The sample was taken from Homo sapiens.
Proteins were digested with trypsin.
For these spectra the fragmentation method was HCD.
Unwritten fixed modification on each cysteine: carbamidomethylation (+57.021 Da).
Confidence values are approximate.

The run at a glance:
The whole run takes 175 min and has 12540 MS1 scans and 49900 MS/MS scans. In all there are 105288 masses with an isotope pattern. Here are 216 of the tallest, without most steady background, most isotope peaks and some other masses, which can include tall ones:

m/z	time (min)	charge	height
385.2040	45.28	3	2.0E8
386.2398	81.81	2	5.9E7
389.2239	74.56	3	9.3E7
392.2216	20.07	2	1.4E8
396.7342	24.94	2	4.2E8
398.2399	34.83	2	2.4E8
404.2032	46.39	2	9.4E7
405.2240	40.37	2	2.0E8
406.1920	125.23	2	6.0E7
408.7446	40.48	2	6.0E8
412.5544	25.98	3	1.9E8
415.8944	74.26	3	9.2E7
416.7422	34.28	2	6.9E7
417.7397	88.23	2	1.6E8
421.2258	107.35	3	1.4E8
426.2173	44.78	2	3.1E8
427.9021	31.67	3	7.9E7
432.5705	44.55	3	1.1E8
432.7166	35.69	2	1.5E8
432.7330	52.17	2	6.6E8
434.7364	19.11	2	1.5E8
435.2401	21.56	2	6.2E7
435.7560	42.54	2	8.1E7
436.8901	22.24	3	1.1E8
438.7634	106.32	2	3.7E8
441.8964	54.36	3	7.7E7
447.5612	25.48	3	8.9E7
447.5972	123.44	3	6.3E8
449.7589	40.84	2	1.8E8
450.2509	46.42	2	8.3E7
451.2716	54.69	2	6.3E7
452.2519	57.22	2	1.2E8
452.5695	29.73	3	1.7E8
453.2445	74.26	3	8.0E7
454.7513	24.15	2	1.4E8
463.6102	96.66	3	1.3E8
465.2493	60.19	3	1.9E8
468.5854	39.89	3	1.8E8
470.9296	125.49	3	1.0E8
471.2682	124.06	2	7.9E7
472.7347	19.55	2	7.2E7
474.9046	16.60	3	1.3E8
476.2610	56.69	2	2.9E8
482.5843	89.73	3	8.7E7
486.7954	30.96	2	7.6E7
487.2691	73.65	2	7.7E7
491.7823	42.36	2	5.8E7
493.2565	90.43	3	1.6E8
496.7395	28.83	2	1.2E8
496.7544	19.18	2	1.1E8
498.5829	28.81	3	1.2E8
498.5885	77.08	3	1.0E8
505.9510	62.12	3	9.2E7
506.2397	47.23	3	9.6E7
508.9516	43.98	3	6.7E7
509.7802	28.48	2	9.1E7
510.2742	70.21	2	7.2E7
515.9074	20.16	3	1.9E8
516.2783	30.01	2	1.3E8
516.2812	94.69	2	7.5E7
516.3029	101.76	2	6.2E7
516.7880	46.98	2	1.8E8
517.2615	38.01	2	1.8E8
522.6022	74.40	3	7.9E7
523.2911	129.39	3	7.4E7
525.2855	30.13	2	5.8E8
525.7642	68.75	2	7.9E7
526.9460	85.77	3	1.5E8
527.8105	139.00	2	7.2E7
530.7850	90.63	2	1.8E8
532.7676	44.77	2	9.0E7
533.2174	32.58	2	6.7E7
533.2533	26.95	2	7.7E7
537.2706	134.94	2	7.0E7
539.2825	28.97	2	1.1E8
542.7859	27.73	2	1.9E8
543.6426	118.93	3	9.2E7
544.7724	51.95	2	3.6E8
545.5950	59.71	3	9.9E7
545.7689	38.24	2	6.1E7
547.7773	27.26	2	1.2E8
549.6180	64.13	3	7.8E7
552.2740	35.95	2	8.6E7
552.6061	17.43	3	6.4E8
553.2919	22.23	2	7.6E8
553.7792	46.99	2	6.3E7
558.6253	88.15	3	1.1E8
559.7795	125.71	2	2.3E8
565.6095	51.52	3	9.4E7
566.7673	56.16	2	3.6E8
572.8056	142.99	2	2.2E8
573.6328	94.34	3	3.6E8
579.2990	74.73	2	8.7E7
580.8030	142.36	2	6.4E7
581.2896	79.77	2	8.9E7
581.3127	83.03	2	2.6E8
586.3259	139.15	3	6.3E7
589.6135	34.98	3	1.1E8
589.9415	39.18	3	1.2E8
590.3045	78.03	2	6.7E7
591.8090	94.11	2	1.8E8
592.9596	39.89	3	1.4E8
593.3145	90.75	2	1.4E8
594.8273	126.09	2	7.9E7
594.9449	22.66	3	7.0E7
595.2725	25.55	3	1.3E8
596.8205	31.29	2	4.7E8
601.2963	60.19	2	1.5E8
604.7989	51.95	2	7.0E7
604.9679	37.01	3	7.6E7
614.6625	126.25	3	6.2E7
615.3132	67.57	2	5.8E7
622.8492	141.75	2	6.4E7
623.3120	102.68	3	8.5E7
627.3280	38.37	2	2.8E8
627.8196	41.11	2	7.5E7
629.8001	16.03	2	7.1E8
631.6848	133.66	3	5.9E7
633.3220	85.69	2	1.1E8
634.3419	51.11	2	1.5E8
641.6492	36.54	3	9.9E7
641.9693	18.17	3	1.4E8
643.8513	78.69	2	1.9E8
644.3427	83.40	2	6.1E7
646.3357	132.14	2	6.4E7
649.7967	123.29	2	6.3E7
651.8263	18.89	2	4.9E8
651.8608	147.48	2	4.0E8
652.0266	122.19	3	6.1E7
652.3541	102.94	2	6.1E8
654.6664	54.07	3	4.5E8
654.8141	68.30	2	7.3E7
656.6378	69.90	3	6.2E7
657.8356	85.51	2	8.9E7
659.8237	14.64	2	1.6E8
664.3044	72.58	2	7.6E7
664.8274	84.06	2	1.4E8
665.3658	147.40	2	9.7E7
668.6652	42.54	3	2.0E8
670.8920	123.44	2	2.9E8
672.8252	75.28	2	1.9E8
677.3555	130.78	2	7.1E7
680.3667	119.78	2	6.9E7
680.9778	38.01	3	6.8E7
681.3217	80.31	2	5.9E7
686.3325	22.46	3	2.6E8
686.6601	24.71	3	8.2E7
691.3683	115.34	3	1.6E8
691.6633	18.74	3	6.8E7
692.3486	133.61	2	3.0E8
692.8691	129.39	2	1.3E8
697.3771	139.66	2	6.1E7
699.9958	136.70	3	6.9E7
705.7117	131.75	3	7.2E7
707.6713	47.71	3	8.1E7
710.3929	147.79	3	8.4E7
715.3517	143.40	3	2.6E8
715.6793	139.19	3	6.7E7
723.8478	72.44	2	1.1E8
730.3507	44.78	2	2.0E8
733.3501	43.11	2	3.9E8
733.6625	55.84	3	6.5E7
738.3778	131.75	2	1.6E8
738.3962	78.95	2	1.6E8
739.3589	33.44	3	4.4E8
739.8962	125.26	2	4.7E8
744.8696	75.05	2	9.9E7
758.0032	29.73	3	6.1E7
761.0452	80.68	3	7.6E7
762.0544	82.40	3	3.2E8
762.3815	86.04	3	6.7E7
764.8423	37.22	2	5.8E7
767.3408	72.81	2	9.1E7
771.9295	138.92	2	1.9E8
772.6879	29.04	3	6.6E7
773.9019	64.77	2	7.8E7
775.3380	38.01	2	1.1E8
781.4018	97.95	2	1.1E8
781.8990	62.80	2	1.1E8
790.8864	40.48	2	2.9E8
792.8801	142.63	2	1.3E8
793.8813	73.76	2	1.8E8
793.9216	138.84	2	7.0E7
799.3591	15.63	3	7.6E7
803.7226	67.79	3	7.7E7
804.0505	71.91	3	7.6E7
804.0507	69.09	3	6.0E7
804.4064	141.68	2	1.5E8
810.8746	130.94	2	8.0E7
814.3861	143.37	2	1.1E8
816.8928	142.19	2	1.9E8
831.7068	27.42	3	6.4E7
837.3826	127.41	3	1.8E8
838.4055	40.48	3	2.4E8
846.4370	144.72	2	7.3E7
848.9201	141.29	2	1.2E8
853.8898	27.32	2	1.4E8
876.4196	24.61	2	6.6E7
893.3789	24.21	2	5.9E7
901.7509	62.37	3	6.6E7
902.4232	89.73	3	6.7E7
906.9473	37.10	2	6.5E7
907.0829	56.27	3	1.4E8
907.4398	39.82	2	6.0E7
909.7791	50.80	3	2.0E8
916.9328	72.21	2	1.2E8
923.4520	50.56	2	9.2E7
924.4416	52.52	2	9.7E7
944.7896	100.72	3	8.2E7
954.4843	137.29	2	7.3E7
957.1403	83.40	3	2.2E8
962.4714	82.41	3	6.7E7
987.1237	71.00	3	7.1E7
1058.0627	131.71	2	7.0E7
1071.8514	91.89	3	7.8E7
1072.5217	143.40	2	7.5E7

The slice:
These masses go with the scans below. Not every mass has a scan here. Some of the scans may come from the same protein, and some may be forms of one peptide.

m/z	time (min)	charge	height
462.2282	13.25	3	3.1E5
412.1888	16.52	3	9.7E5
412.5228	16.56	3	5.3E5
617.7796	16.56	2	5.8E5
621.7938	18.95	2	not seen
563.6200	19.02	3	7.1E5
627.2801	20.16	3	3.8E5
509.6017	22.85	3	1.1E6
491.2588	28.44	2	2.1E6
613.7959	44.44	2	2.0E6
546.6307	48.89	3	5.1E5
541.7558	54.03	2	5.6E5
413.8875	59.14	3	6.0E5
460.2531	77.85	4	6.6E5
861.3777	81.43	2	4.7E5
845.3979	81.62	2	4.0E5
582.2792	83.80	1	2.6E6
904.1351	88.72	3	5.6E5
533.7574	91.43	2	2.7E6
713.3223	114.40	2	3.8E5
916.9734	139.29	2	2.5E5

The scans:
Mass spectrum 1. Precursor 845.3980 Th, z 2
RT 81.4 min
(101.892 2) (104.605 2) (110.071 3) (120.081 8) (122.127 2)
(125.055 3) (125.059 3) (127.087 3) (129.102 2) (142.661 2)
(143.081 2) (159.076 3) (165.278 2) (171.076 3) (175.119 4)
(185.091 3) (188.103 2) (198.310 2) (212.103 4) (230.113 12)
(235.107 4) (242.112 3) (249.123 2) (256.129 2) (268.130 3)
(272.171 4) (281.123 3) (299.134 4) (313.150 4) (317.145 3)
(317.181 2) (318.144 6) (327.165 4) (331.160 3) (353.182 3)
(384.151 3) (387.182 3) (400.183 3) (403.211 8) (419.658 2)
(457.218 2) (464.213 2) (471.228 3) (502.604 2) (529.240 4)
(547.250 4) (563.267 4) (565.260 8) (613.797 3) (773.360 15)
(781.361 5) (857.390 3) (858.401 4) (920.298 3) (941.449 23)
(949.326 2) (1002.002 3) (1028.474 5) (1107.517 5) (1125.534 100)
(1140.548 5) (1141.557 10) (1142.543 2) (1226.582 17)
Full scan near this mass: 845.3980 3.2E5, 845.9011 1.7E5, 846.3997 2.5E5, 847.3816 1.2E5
Annotation: 175.119 [y1 +R] | 272.171 [y2 +P] | 403.211 [y3 +M] | 773.360 [y7] | 941.449 [y9 +PA] | 471.228 [y9²⁺] | 1028.474 [y10 +S] | 1125.534 [y11 +P] | 563.267 [y11²⁺] | 1226.582 [y12 +T] | 613.797 [y12²⁺] | 235.107 [b2 +FS] | 464.213 [b4 +TQ] | 565.260 [b5 +T] | 1107.517 [y11-H2O] | 318.144 [b3-H2O] | 547.250 [b5-H2O] | 159.076 [internal-AS] | 185.091 [internal-PS] | 212.103 [internal-TQ-H2O] | 230.113 [internal-TQ] | 256.129 [internal-SPA] | 299.134 [internal-STQ-H2O] | 313.150 [internal-TQT-H2O] | 317.145 [internal-STQ] | 327.165 [internal-QTP] | 331.160 [internal-TQT] | 353.182 [internal-PSPA] | 120.081 [immonium F]
Candidate peptides:
- FSTQTPSPAPASDMPR [almost certain]

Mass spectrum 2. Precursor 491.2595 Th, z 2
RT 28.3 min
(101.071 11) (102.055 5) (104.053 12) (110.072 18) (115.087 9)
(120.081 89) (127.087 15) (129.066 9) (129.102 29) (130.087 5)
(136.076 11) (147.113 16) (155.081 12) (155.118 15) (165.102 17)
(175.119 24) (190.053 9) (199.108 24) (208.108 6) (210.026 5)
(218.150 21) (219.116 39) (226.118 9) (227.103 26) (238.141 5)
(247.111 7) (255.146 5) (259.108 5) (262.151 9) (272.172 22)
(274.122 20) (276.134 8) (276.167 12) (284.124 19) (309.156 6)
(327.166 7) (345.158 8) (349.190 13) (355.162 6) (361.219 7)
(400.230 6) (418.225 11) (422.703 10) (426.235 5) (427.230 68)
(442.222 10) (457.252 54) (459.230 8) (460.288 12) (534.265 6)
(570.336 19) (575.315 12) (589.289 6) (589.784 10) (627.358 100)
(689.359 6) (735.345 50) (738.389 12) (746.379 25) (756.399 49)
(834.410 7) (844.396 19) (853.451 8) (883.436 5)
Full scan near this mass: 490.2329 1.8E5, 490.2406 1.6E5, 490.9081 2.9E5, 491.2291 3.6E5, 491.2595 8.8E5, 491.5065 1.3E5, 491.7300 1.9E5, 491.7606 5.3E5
Annotation: 175.119 [y1 +R] | 272.172 [y2 +P] | 400.230 [y3 +Q] | 457.252 [y4 +G] | 570.336 [y5 +L] | 627.358 [y6 +G] | 756.399 [y7 +E] | 853.451 [y8 +P] | 427.230 [y8²⁺] | 129.066 [b2 +AG] | 226.118 [b3 +P] | 355.162 [b4 +E] | 255.146 [y2-NH3] | 738.389 [y7-H2O] | 418.225 [y8-H2O²⁺] | 208.108 [b3-H2O] | 101.071 [a2] | 327.166 [a4] | 284.124 [internal-GPE] | 102.055 [immonium E]
Candidate peptides:
- AGPEGLGQPR [almost certain]

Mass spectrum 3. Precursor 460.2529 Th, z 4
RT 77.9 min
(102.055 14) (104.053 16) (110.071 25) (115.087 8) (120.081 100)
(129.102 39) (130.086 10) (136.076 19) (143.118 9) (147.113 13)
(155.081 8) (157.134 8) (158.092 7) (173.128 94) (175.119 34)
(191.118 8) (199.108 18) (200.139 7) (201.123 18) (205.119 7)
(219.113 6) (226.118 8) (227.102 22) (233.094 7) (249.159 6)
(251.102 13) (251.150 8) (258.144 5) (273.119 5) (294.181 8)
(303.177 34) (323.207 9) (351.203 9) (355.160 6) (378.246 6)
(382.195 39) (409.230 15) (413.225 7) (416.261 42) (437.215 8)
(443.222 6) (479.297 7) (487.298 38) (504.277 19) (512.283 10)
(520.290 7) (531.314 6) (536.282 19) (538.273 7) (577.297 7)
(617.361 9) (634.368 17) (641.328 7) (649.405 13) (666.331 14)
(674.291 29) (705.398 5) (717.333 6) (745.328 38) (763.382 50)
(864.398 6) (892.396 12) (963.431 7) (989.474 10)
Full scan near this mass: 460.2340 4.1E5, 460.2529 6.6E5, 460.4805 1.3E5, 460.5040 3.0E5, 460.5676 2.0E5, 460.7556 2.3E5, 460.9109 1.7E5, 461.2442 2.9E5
Annotation: 175.119 [y1 +R] | 409.230 [y3 +PH] | 205.119 [y3²⁺] | 538.273 [y4 +E] | 666.331 [y6 +GA] | 763.382 [y7 +P] | 382.195 [y7²⁺] | 989.474 [y9 +PE] | 201.123 [b2 +SI] | 258.144 [b3 +G] | 158.092 [y1-NH3] | 416.261 [b9-H2O²⁺] | 173.128 [a2] | 226.118 [internal-PGA] | 294.181 [internal-PVP] | 351.203 [internal-PGPV] | 355.160 [internal-EPGA] | 577.297 [internal-PGPVPE] | 102.055 [immonium E] | 110.071 [immonium H]
Candidate peptides:
- SIGLKPGPVPEPGAEPHR [highly likely]

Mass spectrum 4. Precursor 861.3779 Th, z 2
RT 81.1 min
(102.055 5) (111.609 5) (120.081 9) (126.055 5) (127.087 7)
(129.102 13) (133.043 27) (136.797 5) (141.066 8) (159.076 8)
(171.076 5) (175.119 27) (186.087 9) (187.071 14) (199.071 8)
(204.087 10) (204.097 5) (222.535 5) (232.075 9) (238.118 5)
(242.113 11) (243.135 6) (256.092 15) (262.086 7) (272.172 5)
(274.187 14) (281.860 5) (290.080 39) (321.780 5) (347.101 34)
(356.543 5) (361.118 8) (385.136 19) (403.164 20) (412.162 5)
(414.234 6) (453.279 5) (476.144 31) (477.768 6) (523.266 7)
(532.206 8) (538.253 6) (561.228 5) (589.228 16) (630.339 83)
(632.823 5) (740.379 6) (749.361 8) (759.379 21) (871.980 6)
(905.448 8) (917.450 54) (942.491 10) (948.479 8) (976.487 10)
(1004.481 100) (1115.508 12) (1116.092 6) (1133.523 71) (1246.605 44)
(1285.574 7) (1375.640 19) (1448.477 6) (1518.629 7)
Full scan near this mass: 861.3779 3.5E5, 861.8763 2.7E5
Annotation: 175.119 [y1 +R] | 274.187 [y2 +V] | 630.339 [y5 +PCV] | 759.379 [y6 +E] | 917.450 [y8 +GT] | 1004.481 [y9 +S] | 1133.523 [y10 +E] | 1246.605 [y11 +L] | 1375.640 [y12 +E] | 187.071 [b2 +DA] | 347.101 [b3 +C] | 476.144 [b4 +E] | 589.228 [b5 +L] | 1115.508 [y10-H2O] | 159.076 [a2] | 561.228 [a5] | 232.075 [internal-AC] | 243.135 [internal-EL] | 262.086 [internal-CE-CO] | 290.080 [internal-CE] | 361.118 [internal-ACE] | 403.164 [internal-CEL] | 532.206 [internal-CELE] | 102.055 [immonium E] | 133.043 [immonium C(cam)]
Candidate peptides:
- DACELESGTEPCVVR [almost certain]

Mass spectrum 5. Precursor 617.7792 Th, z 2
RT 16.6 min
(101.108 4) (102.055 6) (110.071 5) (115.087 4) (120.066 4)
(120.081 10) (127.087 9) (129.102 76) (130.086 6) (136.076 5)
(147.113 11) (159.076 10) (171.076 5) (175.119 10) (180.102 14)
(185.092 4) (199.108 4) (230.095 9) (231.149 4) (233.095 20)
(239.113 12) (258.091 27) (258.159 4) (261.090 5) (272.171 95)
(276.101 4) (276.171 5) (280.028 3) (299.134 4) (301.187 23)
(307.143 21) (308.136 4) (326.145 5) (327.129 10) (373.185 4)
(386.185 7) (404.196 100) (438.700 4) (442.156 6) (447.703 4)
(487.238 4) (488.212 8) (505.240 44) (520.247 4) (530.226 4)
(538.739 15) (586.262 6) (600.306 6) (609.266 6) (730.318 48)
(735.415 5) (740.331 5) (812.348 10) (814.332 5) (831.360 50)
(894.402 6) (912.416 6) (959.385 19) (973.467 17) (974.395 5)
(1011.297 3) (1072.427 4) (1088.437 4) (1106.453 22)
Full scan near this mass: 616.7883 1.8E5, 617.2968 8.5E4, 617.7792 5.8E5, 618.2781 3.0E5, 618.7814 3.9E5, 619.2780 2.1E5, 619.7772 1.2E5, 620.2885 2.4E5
Annotation: 147.113 [y1 +K] | 307.143 [y2 +C] | 404.196 [y3 +P] | 730.318 [y6 +PND] | 959.385 [y8 +ND] | 1106.453 [y9 +F] | 276.171 [b2 +KF] | 505.240 [b4 +ND] | 831.360 [b7 +PND] | 1088.437 [b9 +PC] | 129.102 [y1-H2O] | 130.086 [y1-NH3] | 386.185 [y3-H2O] | 258.159 [b2-H2O] | 373.185 [b3-NH3] | 488.212 [b4-NH3] | 814.332 [b7-NH3] | 101.108 [a1] | 609.266 [precursor-NH3²⁺] | 230.095 [internal-PC-CO] | 258.091 [internal-PC] | 327.129 [internal-NDP] | 442.156 [internal-DPND] | 120.081 [immonium F]
Candidate peptides:
- KFNDPNDPCK [almost certain]

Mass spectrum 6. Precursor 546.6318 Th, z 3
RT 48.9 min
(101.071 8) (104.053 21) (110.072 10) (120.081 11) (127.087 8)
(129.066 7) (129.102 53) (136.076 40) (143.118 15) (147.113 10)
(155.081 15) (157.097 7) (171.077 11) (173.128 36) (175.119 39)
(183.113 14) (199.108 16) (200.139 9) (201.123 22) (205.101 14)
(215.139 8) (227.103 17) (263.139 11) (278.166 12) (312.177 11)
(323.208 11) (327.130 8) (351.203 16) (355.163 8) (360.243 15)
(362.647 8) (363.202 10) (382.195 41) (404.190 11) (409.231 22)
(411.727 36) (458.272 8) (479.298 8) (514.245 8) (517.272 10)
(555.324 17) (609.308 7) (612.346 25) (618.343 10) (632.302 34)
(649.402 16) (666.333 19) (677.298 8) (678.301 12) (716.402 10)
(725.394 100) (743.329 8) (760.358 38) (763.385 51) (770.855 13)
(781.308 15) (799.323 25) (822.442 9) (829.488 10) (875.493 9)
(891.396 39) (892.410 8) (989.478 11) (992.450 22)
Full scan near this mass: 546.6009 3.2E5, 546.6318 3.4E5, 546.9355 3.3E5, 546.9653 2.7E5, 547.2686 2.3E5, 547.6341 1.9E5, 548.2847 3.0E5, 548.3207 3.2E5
Compared with scan 3, the neutral mass is about 200.11 Da lighter. Shared peaks include scan 3's y1, y3, y6, y7, y7²⁺ and y9.
Annotation: 175.119 [y1 +R] | 312.177 [y2 +H] | 409.231 [y3 +P] | 609.308 [y5 +AE] | 666.333 [y6 +G] | 763.385 [y7 +P] | 382.195 [y7²⁺] | 989.478 [y9 +PE] | 649.402 [b7] | 875.493 [b9 +PE] | 143.118 [a2] | 351.203 [internal-PGPV] | 355.163 [internal-EPGA] | 110.072 [immonium H]
Candidate peptides:
- GLKPGPVPEPGAEPHR [almost certain]

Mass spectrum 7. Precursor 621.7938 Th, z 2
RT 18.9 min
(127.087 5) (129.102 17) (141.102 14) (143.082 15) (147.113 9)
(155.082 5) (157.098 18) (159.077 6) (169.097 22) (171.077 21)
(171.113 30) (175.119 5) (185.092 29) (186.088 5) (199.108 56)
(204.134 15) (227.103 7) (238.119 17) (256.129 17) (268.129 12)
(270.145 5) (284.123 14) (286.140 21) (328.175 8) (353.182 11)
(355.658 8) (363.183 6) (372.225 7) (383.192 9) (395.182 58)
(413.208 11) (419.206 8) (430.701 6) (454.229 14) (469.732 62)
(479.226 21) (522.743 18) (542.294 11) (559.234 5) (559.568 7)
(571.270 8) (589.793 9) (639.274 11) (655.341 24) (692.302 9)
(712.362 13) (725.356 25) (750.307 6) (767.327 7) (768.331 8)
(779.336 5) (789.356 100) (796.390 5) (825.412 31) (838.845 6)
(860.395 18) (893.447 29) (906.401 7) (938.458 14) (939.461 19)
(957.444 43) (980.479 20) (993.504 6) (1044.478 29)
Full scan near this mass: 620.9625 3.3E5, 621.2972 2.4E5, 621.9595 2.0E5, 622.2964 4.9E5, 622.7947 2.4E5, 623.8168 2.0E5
Annotation: 175.119 [y1 +R] | 419.206 [y3 +M[Oxidation]P] | 692.302 [y6 +ASD] | 789.356 [y7 +P] | 395.182 [y7²⁺] | 860.395 [y8 +A] | 430.701 [y8²⁺] | 957.444 [y9 +P] | 479.226 [y9²⁺] | 1044.478 [y10 +S] | 522.743 [y10²⁺] | 571.270 [y11²⁺ +P] | 199.108 [b2 +TP] | 286.140 [b3 +S] | 383.192 [b4 +P] | 454.229 [b5 +A] | 725.356 [y7-CH4SO] | 363.183 [y7-CH4SO²⁺] | 796.390 [y8-CH4SO] | 893.447 [y9-CH4SO] | 980.479 [y10-CH4SO] | 268.129 [b3-H2O] | 171.113 [a2] | 589.793 [precursor-CH4SO²⁺] | 141.102 [internal-PA-CO] | 157.098 [internal-PS-CO] | 159.077 [internal-AS] | 169.097 [internal-PA] | 185.092 [internal-PS] | 238.119 [internal-SPA-H2O] | 256.129 [internal-SPA] | 353.182 [internal-PSPA]
Candidate peptides:
- TPSPAPASDM[Oxidation]PR [more likely than not]
- TPSPAPASDMP[Oxidation]R [less likely]
These differ only in where the modification sits.

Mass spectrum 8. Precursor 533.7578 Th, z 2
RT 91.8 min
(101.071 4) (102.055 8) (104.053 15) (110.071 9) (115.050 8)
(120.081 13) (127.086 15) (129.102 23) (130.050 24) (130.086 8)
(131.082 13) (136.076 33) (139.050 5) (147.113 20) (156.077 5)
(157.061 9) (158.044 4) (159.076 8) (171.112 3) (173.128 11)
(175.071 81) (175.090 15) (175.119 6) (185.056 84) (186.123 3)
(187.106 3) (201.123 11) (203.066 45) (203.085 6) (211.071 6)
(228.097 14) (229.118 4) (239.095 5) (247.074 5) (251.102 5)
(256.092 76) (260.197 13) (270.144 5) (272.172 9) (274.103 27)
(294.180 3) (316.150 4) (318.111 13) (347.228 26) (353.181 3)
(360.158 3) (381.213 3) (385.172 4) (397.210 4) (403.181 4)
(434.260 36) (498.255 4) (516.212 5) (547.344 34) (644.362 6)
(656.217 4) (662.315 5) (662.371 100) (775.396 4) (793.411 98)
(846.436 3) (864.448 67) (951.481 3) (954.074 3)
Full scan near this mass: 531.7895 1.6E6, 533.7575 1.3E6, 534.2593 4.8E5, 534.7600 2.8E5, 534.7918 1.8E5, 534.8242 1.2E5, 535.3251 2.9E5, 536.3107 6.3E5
Annotation: 147.113 [y1 +K] | 260.197 [y2 +L] | 347.228 [y3 +S] | 434.260 [y4 +S] | 547.344 [y5 +L] | 662.371 [y6 +D] | 793.411 [y7 +M] | 397.210 [y7²⁺] | 864.448 [y8 +A] | 951.481 [y9 +S] | 203.066 [b2 +DS] | 274.103 [b3 +A] | 129.102 [y1-H2O] | 130.086 [y1-NH3] | 644.362 [y6-H2O] | 775.396 [y7-H2O] | 846.436 [y8-H2O] | 185.056 [b2-H2O] | 256.092 [b3-H2O] | 175.071 [a2] | 131.082 [internal-SA-CO] | 159.076 [internal-SA] | 173.128 [internal-LS-CO] | 175.090 [internal-AM-CO] | 201.123 [internal-LS] | 203.085 [internal-AM] | 229.118 [internal-DL] | 247.074 [internal-MD] | 316.150 [internal-DLS] | 318.111 [internal-AMD] | 360.158 [internal-MDL] | 403.181 [internal-DLSS] | 104.053 [immonium M]
Candidate peptides:
- DSAMDLSSLK [almost certain]

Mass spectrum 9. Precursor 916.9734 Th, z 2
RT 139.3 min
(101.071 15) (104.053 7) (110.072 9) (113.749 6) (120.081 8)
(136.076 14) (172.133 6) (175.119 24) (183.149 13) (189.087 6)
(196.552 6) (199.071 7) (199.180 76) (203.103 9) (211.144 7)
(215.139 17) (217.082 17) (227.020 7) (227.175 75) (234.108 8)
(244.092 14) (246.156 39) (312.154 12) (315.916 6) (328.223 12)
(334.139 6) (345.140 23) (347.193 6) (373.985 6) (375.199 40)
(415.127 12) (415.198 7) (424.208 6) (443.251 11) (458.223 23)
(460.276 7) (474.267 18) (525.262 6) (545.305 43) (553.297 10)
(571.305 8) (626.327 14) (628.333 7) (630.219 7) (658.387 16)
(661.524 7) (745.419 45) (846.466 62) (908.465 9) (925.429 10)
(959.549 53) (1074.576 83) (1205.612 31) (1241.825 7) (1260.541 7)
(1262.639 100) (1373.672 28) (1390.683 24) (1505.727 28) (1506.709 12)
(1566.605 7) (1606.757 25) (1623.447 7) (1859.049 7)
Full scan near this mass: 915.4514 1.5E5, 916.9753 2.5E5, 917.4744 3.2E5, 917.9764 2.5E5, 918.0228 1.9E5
Annotation: 175.119 [y1 +R] | 246.156 [y2 +A] | 375.199 [y3 +E] | 474.267 [y4 +V] | 545.305 [y5 +A] | 658.387 [y6 +L] | 745.419 [y7 +S] | 846.466 [y8 +T] | 959.549 [y9 +L] | 1074.576 [y10 +D] | 1205.612 [y11 +M] | 1262.639 [y12 +G] | 1390.683 [y13 +Q] | 1505.727 [y14 +D] | 1606.757 [y15 +T] | 227.175 [b2 +IL] | 328.223 [b3 +T] | 443.251 [b4 +D] | 571.305 [b5 +Q] | 628.333 [b6 +G] | 1373.672 [y13-NH3] | 553.297 [b5-H2O] | 199.180 [a2] | 908.465 [precursor-NH3²⁺] | 189.087 [internal-TS] | 199.071 [internal-TD-H2O] | 215.139 [internal-LT] | 217.082 [internal-TD] | 244.092 [internal-DQ] | 345.140 [internal-TDQ] | 458.223 [internal-LTDQ] | 101.071 [immonium Q] | 104.053 [immonium M]
Candidate peptides:
- ILTDQGMDLTSLAVEAR [almost certain]

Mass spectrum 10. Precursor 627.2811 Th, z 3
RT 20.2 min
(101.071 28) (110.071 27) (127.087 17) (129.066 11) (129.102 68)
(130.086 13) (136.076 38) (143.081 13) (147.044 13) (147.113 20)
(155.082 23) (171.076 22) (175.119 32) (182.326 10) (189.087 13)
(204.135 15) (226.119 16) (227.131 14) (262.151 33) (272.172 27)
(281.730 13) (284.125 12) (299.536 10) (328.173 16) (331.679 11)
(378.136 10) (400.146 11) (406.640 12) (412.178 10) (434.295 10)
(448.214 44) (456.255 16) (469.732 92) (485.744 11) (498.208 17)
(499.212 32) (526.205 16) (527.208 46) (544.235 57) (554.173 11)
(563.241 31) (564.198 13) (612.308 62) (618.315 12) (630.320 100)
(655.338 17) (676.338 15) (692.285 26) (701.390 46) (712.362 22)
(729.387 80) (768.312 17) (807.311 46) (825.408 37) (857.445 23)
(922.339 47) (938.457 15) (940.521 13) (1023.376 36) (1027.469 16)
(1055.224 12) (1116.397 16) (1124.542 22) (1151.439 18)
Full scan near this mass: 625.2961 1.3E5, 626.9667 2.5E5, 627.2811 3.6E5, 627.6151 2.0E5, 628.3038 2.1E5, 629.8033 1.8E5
Annotation: 175.119 [y1 +R] | 262.151 [y2 +S] | 448.214 [y4 +GE] | 563.241 [y5 +D] | 692.285 [y6 +E] | 807.311 [y7 +D] | 922.339 [y8 +D] | 1023.376 [y9 +T] | 1151.439 [y10 +Q] | 456.255 [b4] | 630.320 [b6 +SS] | 729.387 [b7 +V] | 857.445 [b8 +Q] | 127.087 [b2-NH3²⁺] | 612.308 [b6-H2O] | 712.362 [b7-NH3] | 701.390 [a7] | 101.071 [immonium Q]
Candidate peptides:
- RIADSSVQTDDEDGESR [almost certain]

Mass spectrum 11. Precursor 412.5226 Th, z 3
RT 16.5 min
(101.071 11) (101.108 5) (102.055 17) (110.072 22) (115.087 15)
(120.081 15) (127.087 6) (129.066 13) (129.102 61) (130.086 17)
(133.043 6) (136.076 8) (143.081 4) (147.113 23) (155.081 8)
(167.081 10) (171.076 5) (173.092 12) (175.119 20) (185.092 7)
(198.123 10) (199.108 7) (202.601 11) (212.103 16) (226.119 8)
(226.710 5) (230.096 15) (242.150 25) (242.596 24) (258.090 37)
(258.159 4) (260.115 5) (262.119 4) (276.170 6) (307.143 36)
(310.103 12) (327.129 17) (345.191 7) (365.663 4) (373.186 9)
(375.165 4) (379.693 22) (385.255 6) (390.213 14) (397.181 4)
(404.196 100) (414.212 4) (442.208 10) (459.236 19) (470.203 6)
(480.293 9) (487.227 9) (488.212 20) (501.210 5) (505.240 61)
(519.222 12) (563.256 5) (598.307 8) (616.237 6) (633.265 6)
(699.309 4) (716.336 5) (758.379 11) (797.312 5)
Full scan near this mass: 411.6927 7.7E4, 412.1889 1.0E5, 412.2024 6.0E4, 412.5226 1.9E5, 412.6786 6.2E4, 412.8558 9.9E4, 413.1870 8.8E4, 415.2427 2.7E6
Annotation: 147.113 [y1 +K] | 307.143 [y2 +C] | 404.196 [y3 +P] | 202.601 [y3²⁺] | 519.222 [y4 +D] | 260.115 [y4²⁺] | 633.265 [y5 +N] | 365.663 [y6²⁺ +P] | 276.170 [b2 +KF] | 390.213 [b3 +N] | 505.240 [b4 +D] | 716.336 [b6 +PN] | 129.102 [y1-H2O] | 130.086 [y1-NH3] | 501.210 [y4-H2O] | 616.237 [y5-NH3] | 258.159 [b2-H2O] | 373.186 [b3-NH3] | 487.227 [b4-H2O] | 488.212 [b4-NH3] | 699.309 [b6-NH3] | 101.108 [a1] | 212.103 [internal-PN] | 230.096 [internal-PC-CO] | 258.090 [internal-PC] | 262.119 [internal-FN] | 327.129 [internal-NDP] | 120.081 [immonium F] | 133.043 [immonium C(cam)]
Candidate peptides:
- KFNDPNDPCK selected as M+1 [almost certain]

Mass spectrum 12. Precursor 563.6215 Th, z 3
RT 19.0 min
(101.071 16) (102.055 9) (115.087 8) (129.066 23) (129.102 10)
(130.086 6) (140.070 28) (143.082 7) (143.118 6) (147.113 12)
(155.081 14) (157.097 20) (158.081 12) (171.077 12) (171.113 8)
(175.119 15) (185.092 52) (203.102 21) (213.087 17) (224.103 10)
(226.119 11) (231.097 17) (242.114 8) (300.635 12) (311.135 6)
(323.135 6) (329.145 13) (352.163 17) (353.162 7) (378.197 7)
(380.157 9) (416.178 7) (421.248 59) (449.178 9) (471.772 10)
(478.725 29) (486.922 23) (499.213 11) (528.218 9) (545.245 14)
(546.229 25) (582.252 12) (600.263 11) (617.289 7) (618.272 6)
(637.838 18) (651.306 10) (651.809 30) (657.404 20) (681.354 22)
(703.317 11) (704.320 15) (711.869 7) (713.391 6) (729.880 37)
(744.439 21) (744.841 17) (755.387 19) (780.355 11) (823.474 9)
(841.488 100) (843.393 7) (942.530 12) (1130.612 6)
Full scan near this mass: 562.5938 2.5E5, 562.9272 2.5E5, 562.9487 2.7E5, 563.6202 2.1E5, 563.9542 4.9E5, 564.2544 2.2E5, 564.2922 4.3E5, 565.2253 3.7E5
Annotation: 147.113 [y1 +K] | 657.404 [y6] | 744.439 [y7 +S] | 841.488 [y8 +P] | 421.248 [y8²⁺] | 942.530 [y9 +T] | 471.772 [y9²⁺] | 1130.612 [y11 +ST] | 637.838 [y13²⁺ +GS] | 681.354 [y14²⁺ +S] | 729.880 [y15²⁺ +P] | 486.922 [y15³⁺] | 231.097 [b2 +ET] | 129.102 [y1-H2O] | 130.086 [y1-NH3] | 823.474 [y8-H2O] | 213.087 [b2-H2O] | 102.055 [a1] | 203.102 [a2] | 224.103 [internal-PSG-H2O] | 242.114 [internal-PSG] | 329.145 [internal-PSGS] | 416.178 [internal-PSGSS]
Candidate peptides:
- ETPSGSSTTPSSGRPLK [almost certain]

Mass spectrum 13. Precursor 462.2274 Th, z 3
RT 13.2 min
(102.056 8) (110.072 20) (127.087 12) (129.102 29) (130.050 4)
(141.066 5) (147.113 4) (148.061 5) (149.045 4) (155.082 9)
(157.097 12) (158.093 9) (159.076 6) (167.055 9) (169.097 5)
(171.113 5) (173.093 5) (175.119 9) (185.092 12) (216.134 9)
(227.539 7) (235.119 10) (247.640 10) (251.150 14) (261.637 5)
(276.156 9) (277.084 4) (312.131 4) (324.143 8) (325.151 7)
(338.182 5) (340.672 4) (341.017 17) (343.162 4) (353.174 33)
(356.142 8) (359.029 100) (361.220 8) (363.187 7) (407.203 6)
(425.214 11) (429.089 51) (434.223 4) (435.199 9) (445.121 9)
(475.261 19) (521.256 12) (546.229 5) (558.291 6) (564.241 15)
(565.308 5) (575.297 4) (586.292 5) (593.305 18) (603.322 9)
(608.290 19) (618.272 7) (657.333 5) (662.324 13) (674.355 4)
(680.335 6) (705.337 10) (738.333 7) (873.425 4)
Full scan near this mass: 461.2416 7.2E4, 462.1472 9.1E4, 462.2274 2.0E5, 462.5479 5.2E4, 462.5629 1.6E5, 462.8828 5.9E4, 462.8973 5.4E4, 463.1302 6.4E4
Annotation: 148.061 [y1 +E] | 276.156 [y2 +K] | 363.187 [y3 +S] | 434.223 [y4 +A] | 521.256 [y5 +S] | 608.290 [y6 +S] | 705.337 [y7 +P] | 353.174 [y7²⁺] | 251.150 [b2 +LH] | 338.182 [b3 +S] | 425.214 [b4 +S] | 261.637 [b5²⁺ +P] | 593.305 [b6 +A] | 680.335 [b7 +S] | 340.672 [b7²⁺] | 130.050 [y1-H2O] | 173.093 [y3-H2O²⁺] | 407.203 [b4-H2O] | 575.297 [b6-H2O] | 662.324 [b7-H2O] | 565.308 [a6] | 312.131 [internal-HSS] | 343.162 [internal-SSPA] | 558.291 [internal-PSSASK] | 102.056 [immonium E] | 110.072 [immonium H]
Candidate peptides:
- LHSSPASPSSASKE [almost certain]

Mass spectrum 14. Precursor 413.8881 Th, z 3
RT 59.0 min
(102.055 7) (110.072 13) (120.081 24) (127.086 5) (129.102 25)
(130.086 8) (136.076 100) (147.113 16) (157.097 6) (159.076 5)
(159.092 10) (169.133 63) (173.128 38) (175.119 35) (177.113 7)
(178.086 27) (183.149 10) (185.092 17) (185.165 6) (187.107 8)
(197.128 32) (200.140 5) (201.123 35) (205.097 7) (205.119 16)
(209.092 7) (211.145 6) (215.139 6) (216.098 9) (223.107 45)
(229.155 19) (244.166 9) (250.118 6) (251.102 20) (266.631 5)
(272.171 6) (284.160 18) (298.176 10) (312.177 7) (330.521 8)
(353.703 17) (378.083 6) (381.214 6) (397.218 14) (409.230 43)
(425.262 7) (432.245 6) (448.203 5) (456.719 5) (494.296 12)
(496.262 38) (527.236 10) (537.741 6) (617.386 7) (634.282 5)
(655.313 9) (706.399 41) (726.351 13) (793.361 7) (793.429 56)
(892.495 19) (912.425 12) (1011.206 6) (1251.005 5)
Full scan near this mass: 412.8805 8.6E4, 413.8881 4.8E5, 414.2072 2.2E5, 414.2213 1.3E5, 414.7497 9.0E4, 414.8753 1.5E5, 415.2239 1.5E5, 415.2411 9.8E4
Annotation: 175.119 [y1 +R] | 312.177 [y2 +H] | 409.230 [y3 +P] | 205.119 [y3²⁺] | 496.262 [y4 +S] | 706.399 [y6 +PL] | 353.703 [y6²⁺] | 793.429 [y7 +S] | 397.218 [y7²⁺] | 892.495 [y8 +V] | 330.521 [y9³⁺ +P] | 251.102 [b2 +YS] | 223.107 [a2] | 157.097 [internal-SP-CO] | 169.133 [internal-PV-CO] | 173.128 [internal-LS-CO] | 183.149 [internal-PL-CO] | 185.092 [internal-SP] | 187.107 [internal-VS] | 197.128 [internal-PV] | 201.123 [internal-LS] | 211.145 [internal-PL] | 284.160 [internal-SPV] | 298.176 [internal-SPL] | 381.214 [internal-PVSP] | 494.296 [internal-PVSPL] | 110.072 [immonium H] | 136.076 [immonium Y]
Candidate peptides:
- YSPVSPLSPHR [almost certain]

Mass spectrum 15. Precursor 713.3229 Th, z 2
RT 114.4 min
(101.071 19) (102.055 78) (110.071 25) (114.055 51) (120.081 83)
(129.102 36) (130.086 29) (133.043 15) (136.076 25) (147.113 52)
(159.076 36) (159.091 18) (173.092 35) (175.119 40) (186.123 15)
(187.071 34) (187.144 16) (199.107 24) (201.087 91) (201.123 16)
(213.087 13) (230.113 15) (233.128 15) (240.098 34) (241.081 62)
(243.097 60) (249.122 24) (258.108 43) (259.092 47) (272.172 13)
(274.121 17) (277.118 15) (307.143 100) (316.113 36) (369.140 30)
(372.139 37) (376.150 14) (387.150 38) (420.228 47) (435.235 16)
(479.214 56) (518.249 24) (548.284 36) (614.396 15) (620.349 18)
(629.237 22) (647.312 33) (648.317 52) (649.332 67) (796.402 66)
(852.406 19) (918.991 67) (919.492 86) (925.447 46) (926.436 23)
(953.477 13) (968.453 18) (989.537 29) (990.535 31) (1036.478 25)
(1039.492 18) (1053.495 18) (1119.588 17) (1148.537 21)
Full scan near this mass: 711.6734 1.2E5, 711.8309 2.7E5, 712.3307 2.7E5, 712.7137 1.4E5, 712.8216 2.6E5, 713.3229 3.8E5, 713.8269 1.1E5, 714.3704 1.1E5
Annotation: no assignments
Candidate peptides: unidentified

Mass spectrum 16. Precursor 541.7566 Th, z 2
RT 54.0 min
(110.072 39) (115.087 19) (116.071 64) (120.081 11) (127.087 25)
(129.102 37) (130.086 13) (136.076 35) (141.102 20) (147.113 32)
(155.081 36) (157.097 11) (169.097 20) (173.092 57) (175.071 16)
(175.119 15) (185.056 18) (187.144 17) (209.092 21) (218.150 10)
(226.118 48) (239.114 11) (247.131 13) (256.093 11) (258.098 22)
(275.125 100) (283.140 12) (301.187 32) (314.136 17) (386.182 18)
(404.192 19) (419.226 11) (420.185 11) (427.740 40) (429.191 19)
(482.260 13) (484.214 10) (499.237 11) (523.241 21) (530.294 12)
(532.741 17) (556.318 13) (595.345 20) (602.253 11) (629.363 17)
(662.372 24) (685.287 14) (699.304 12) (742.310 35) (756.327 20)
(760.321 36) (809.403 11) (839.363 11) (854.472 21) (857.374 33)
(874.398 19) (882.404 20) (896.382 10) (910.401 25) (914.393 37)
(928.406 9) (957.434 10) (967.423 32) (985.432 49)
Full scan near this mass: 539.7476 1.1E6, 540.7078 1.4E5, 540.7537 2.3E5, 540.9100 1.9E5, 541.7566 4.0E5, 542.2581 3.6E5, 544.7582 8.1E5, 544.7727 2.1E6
Compared with scan 8, this peptide measures about 16.00 Da heavier. The peaks in common include that scan's y1 and y6. Shifted by that mass: scan 8's y7 to 809.403.
Annotation: 147.113 [y1 +K] | 662.372 [y6] | 809.403 [y7 +M[Oxidation]] | 129.102 [y1-H2O] | 130.086 [y1-NH3] | 185.056 [b2-H2O] | 256.093 [b3-H2O] | 175.071 [a2] | 532.741 [precursor-H2O²⁺]
Candidate peptides:
- DSAM[Oxidation]DLSSLK [highly likely]

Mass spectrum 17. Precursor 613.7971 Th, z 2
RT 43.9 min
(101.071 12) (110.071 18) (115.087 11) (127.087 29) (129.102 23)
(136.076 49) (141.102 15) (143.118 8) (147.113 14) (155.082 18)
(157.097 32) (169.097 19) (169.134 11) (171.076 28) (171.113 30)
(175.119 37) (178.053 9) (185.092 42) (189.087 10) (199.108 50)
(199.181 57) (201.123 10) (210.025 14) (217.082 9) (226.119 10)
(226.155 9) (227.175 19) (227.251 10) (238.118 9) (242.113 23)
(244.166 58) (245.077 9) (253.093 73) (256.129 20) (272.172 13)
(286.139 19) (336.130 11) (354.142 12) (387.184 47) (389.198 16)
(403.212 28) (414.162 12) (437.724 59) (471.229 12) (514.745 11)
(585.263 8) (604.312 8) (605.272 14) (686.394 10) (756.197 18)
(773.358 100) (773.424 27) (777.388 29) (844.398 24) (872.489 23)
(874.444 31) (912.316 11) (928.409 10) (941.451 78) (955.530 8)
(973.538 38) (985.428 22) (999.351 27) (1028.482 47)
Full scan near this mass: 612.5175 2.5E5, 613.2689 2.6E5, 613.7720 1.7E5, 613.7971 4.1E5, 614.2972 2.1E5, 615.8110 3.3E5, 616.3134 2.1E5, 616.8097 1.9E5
Relative to scan 1, this peptide measures about 463.20 Da lighter. Recurring here: scan 1's y1, y2, y3, y7, y9, y9²⁺ and y10.
Annotation: 175.119 [y1 +R] | 272.172 [y2 +P] | 403.212 [y3 +M] | 605.272 [y5 +SD] | 773.358 [y7 +PA] | 387.184 [y7²⁺] | 844.398 [y8 +A] | 941.451 [y9 +P] | 471.229 [y9²⁺] | 1028.482 [y10 +S] | 514.745 [y10²⁺] | 199.108 [b2 +TP] | 286.139 [b3 +S] | 604.312 [b7-H2O] | 171.113 [a2] | 238.118 [internal-SPA-H2O] | 256.129 [internal-SPA]
Candidate peptides:
- TPSPAPASDMPR [almost certain]

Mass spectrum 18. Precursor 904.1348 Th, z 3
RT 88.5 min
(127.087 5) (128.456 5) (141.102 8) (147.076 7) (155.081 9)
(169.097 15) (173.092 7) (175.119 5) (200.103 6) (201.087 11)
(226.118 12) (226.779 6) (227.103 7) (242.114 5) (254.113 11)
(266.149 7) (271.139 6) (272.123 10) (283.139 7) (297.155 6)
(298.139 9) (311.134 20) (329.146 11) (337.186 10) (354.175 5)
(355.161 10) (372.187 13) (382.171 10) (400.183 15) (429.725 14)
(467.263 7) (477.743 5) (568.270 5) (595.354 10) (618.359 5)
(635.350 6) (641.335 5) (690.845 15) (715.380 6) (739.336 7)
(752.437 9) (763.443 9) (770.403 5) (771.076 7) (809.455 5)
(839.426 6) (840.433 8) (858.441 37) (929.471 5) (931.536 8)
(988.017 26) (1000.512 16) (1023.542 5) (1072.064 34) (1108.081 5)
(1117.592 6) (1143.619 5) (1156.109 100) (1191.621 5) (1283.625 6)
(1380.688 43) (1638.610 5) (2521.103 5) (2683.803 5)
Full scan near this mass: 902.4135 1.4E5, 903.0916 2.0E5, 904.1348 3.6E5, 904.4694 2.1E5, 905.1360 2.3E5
Annotation: 175.119 [y1 +R] | 858.441 [y10] | 429.725 [y10²⁺] | 929.471 [y11 +A] | 1000.512 [y12 +A] | 1283.625 [y15 +PAD] | 1380.688 [y16 +P] | 690.845 [y16²⁺] | 988.017 [y22²⁺] | 1023.542 [y23²⁺ +A] | 1072.064 [y24²⁺ +P] | 1156.109 [y26²⁺ +PA] | 1191.621 [y27²⁺ +A] | 201.087 [b2 +EA] | 272.123 [b3 +A] | 329.146 [b4 +G] | 400.183 [b5 +A] | 568.270 [b7 +PA] | 372.187 [y9-H2O²⁺] | 840.433 [y10-H2O] | 254.113 [b3-H2O] | 311.134 [b4-H2O] | 382.171 [b5-H2O] | 173.092 [a2] | 127.087 [internal-PG-CO] | 141.102 [internal-AP-CO] | 155.081 [internal-PG] | 169.097 [internal-AP] | 200.103 [internal-AAG] | 226.118 [internal-GAP] | 266.149 [internal-PAP] | 271.139 [internal-AAGA] | 283.139 [internal-APGG] | 297.155 [internal-AGAP] | 337.186 [internal-APAP] | 355.161 [internal-PADA] | 467.263 [internal-PLAGQ] | 595.354 [internal-PLAGQK]
Candidate peptides:
- EAAGAPAPAPLAGQKPPADAAPGGGSGALSR [highly likely]

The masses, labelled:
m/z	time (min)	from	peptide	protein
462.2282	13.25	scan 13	LHSSPASPSSASKE	BSN
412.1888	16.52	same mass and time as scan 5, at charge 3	KFNDPNDPCK	SUPV3L1
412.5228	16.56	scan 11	KFNDPNDPCK selected as M+1	SUPV3L1
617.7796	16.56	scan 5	KFNDPNDPCK	SUPV3L1
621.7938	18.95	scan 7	TPSPAPASDM[Oxidation]PR (site uncertain)	BSN
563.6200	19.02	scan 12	ETPSGSSTTPSSGRPLK	BSN
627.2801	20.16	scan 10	RIADSSVQTDDEDGESR	BSN
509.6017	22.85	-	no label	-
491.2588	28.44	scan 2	AGPEGLGQPR	BSN
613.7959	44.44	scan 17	TPSPAPASDMPR	BSN
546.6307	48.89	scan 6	GLKPGPVPEPGAEPHR	BSN
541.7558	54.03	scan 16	DSAM[Oxidation]DLSSLK	BSN
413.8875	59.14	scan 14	YSPVSPLSPHR	BSN
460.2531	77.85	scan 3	SIGLKPGPVPEPGAEPHR	BSN
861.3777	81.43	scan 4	DACELESGTEPCVVR	BSN
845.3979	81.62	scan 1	FSTQTPSPAPASDMPR	BSN
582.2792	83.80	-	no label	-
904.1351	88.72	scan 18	EAAGAPAPAPLAGQKPPADAAPGGGSGALSR	BSN
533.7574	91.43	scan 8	DSAMDLSSLK	BSN
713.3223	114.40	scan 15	no label	-
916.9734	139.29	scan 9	ILTDQGMDLTSLAVEAR	BSN

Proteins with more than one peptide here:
- Scans 1, 2, 3, 4, 6, 7, 8, 9, 10, 12, 13, 14, 16, 17 and 18: 13 peptides of Protein bassoon (BSN, Q9UPA5). These scans cover residues 1166-1182, 1356-1369, 1504-1519, 1678-1694, 1826-1843, 2011-2020, 2321-2351, 2514-2523, 2564-2595 and 2795-2805 of its 3926 residues.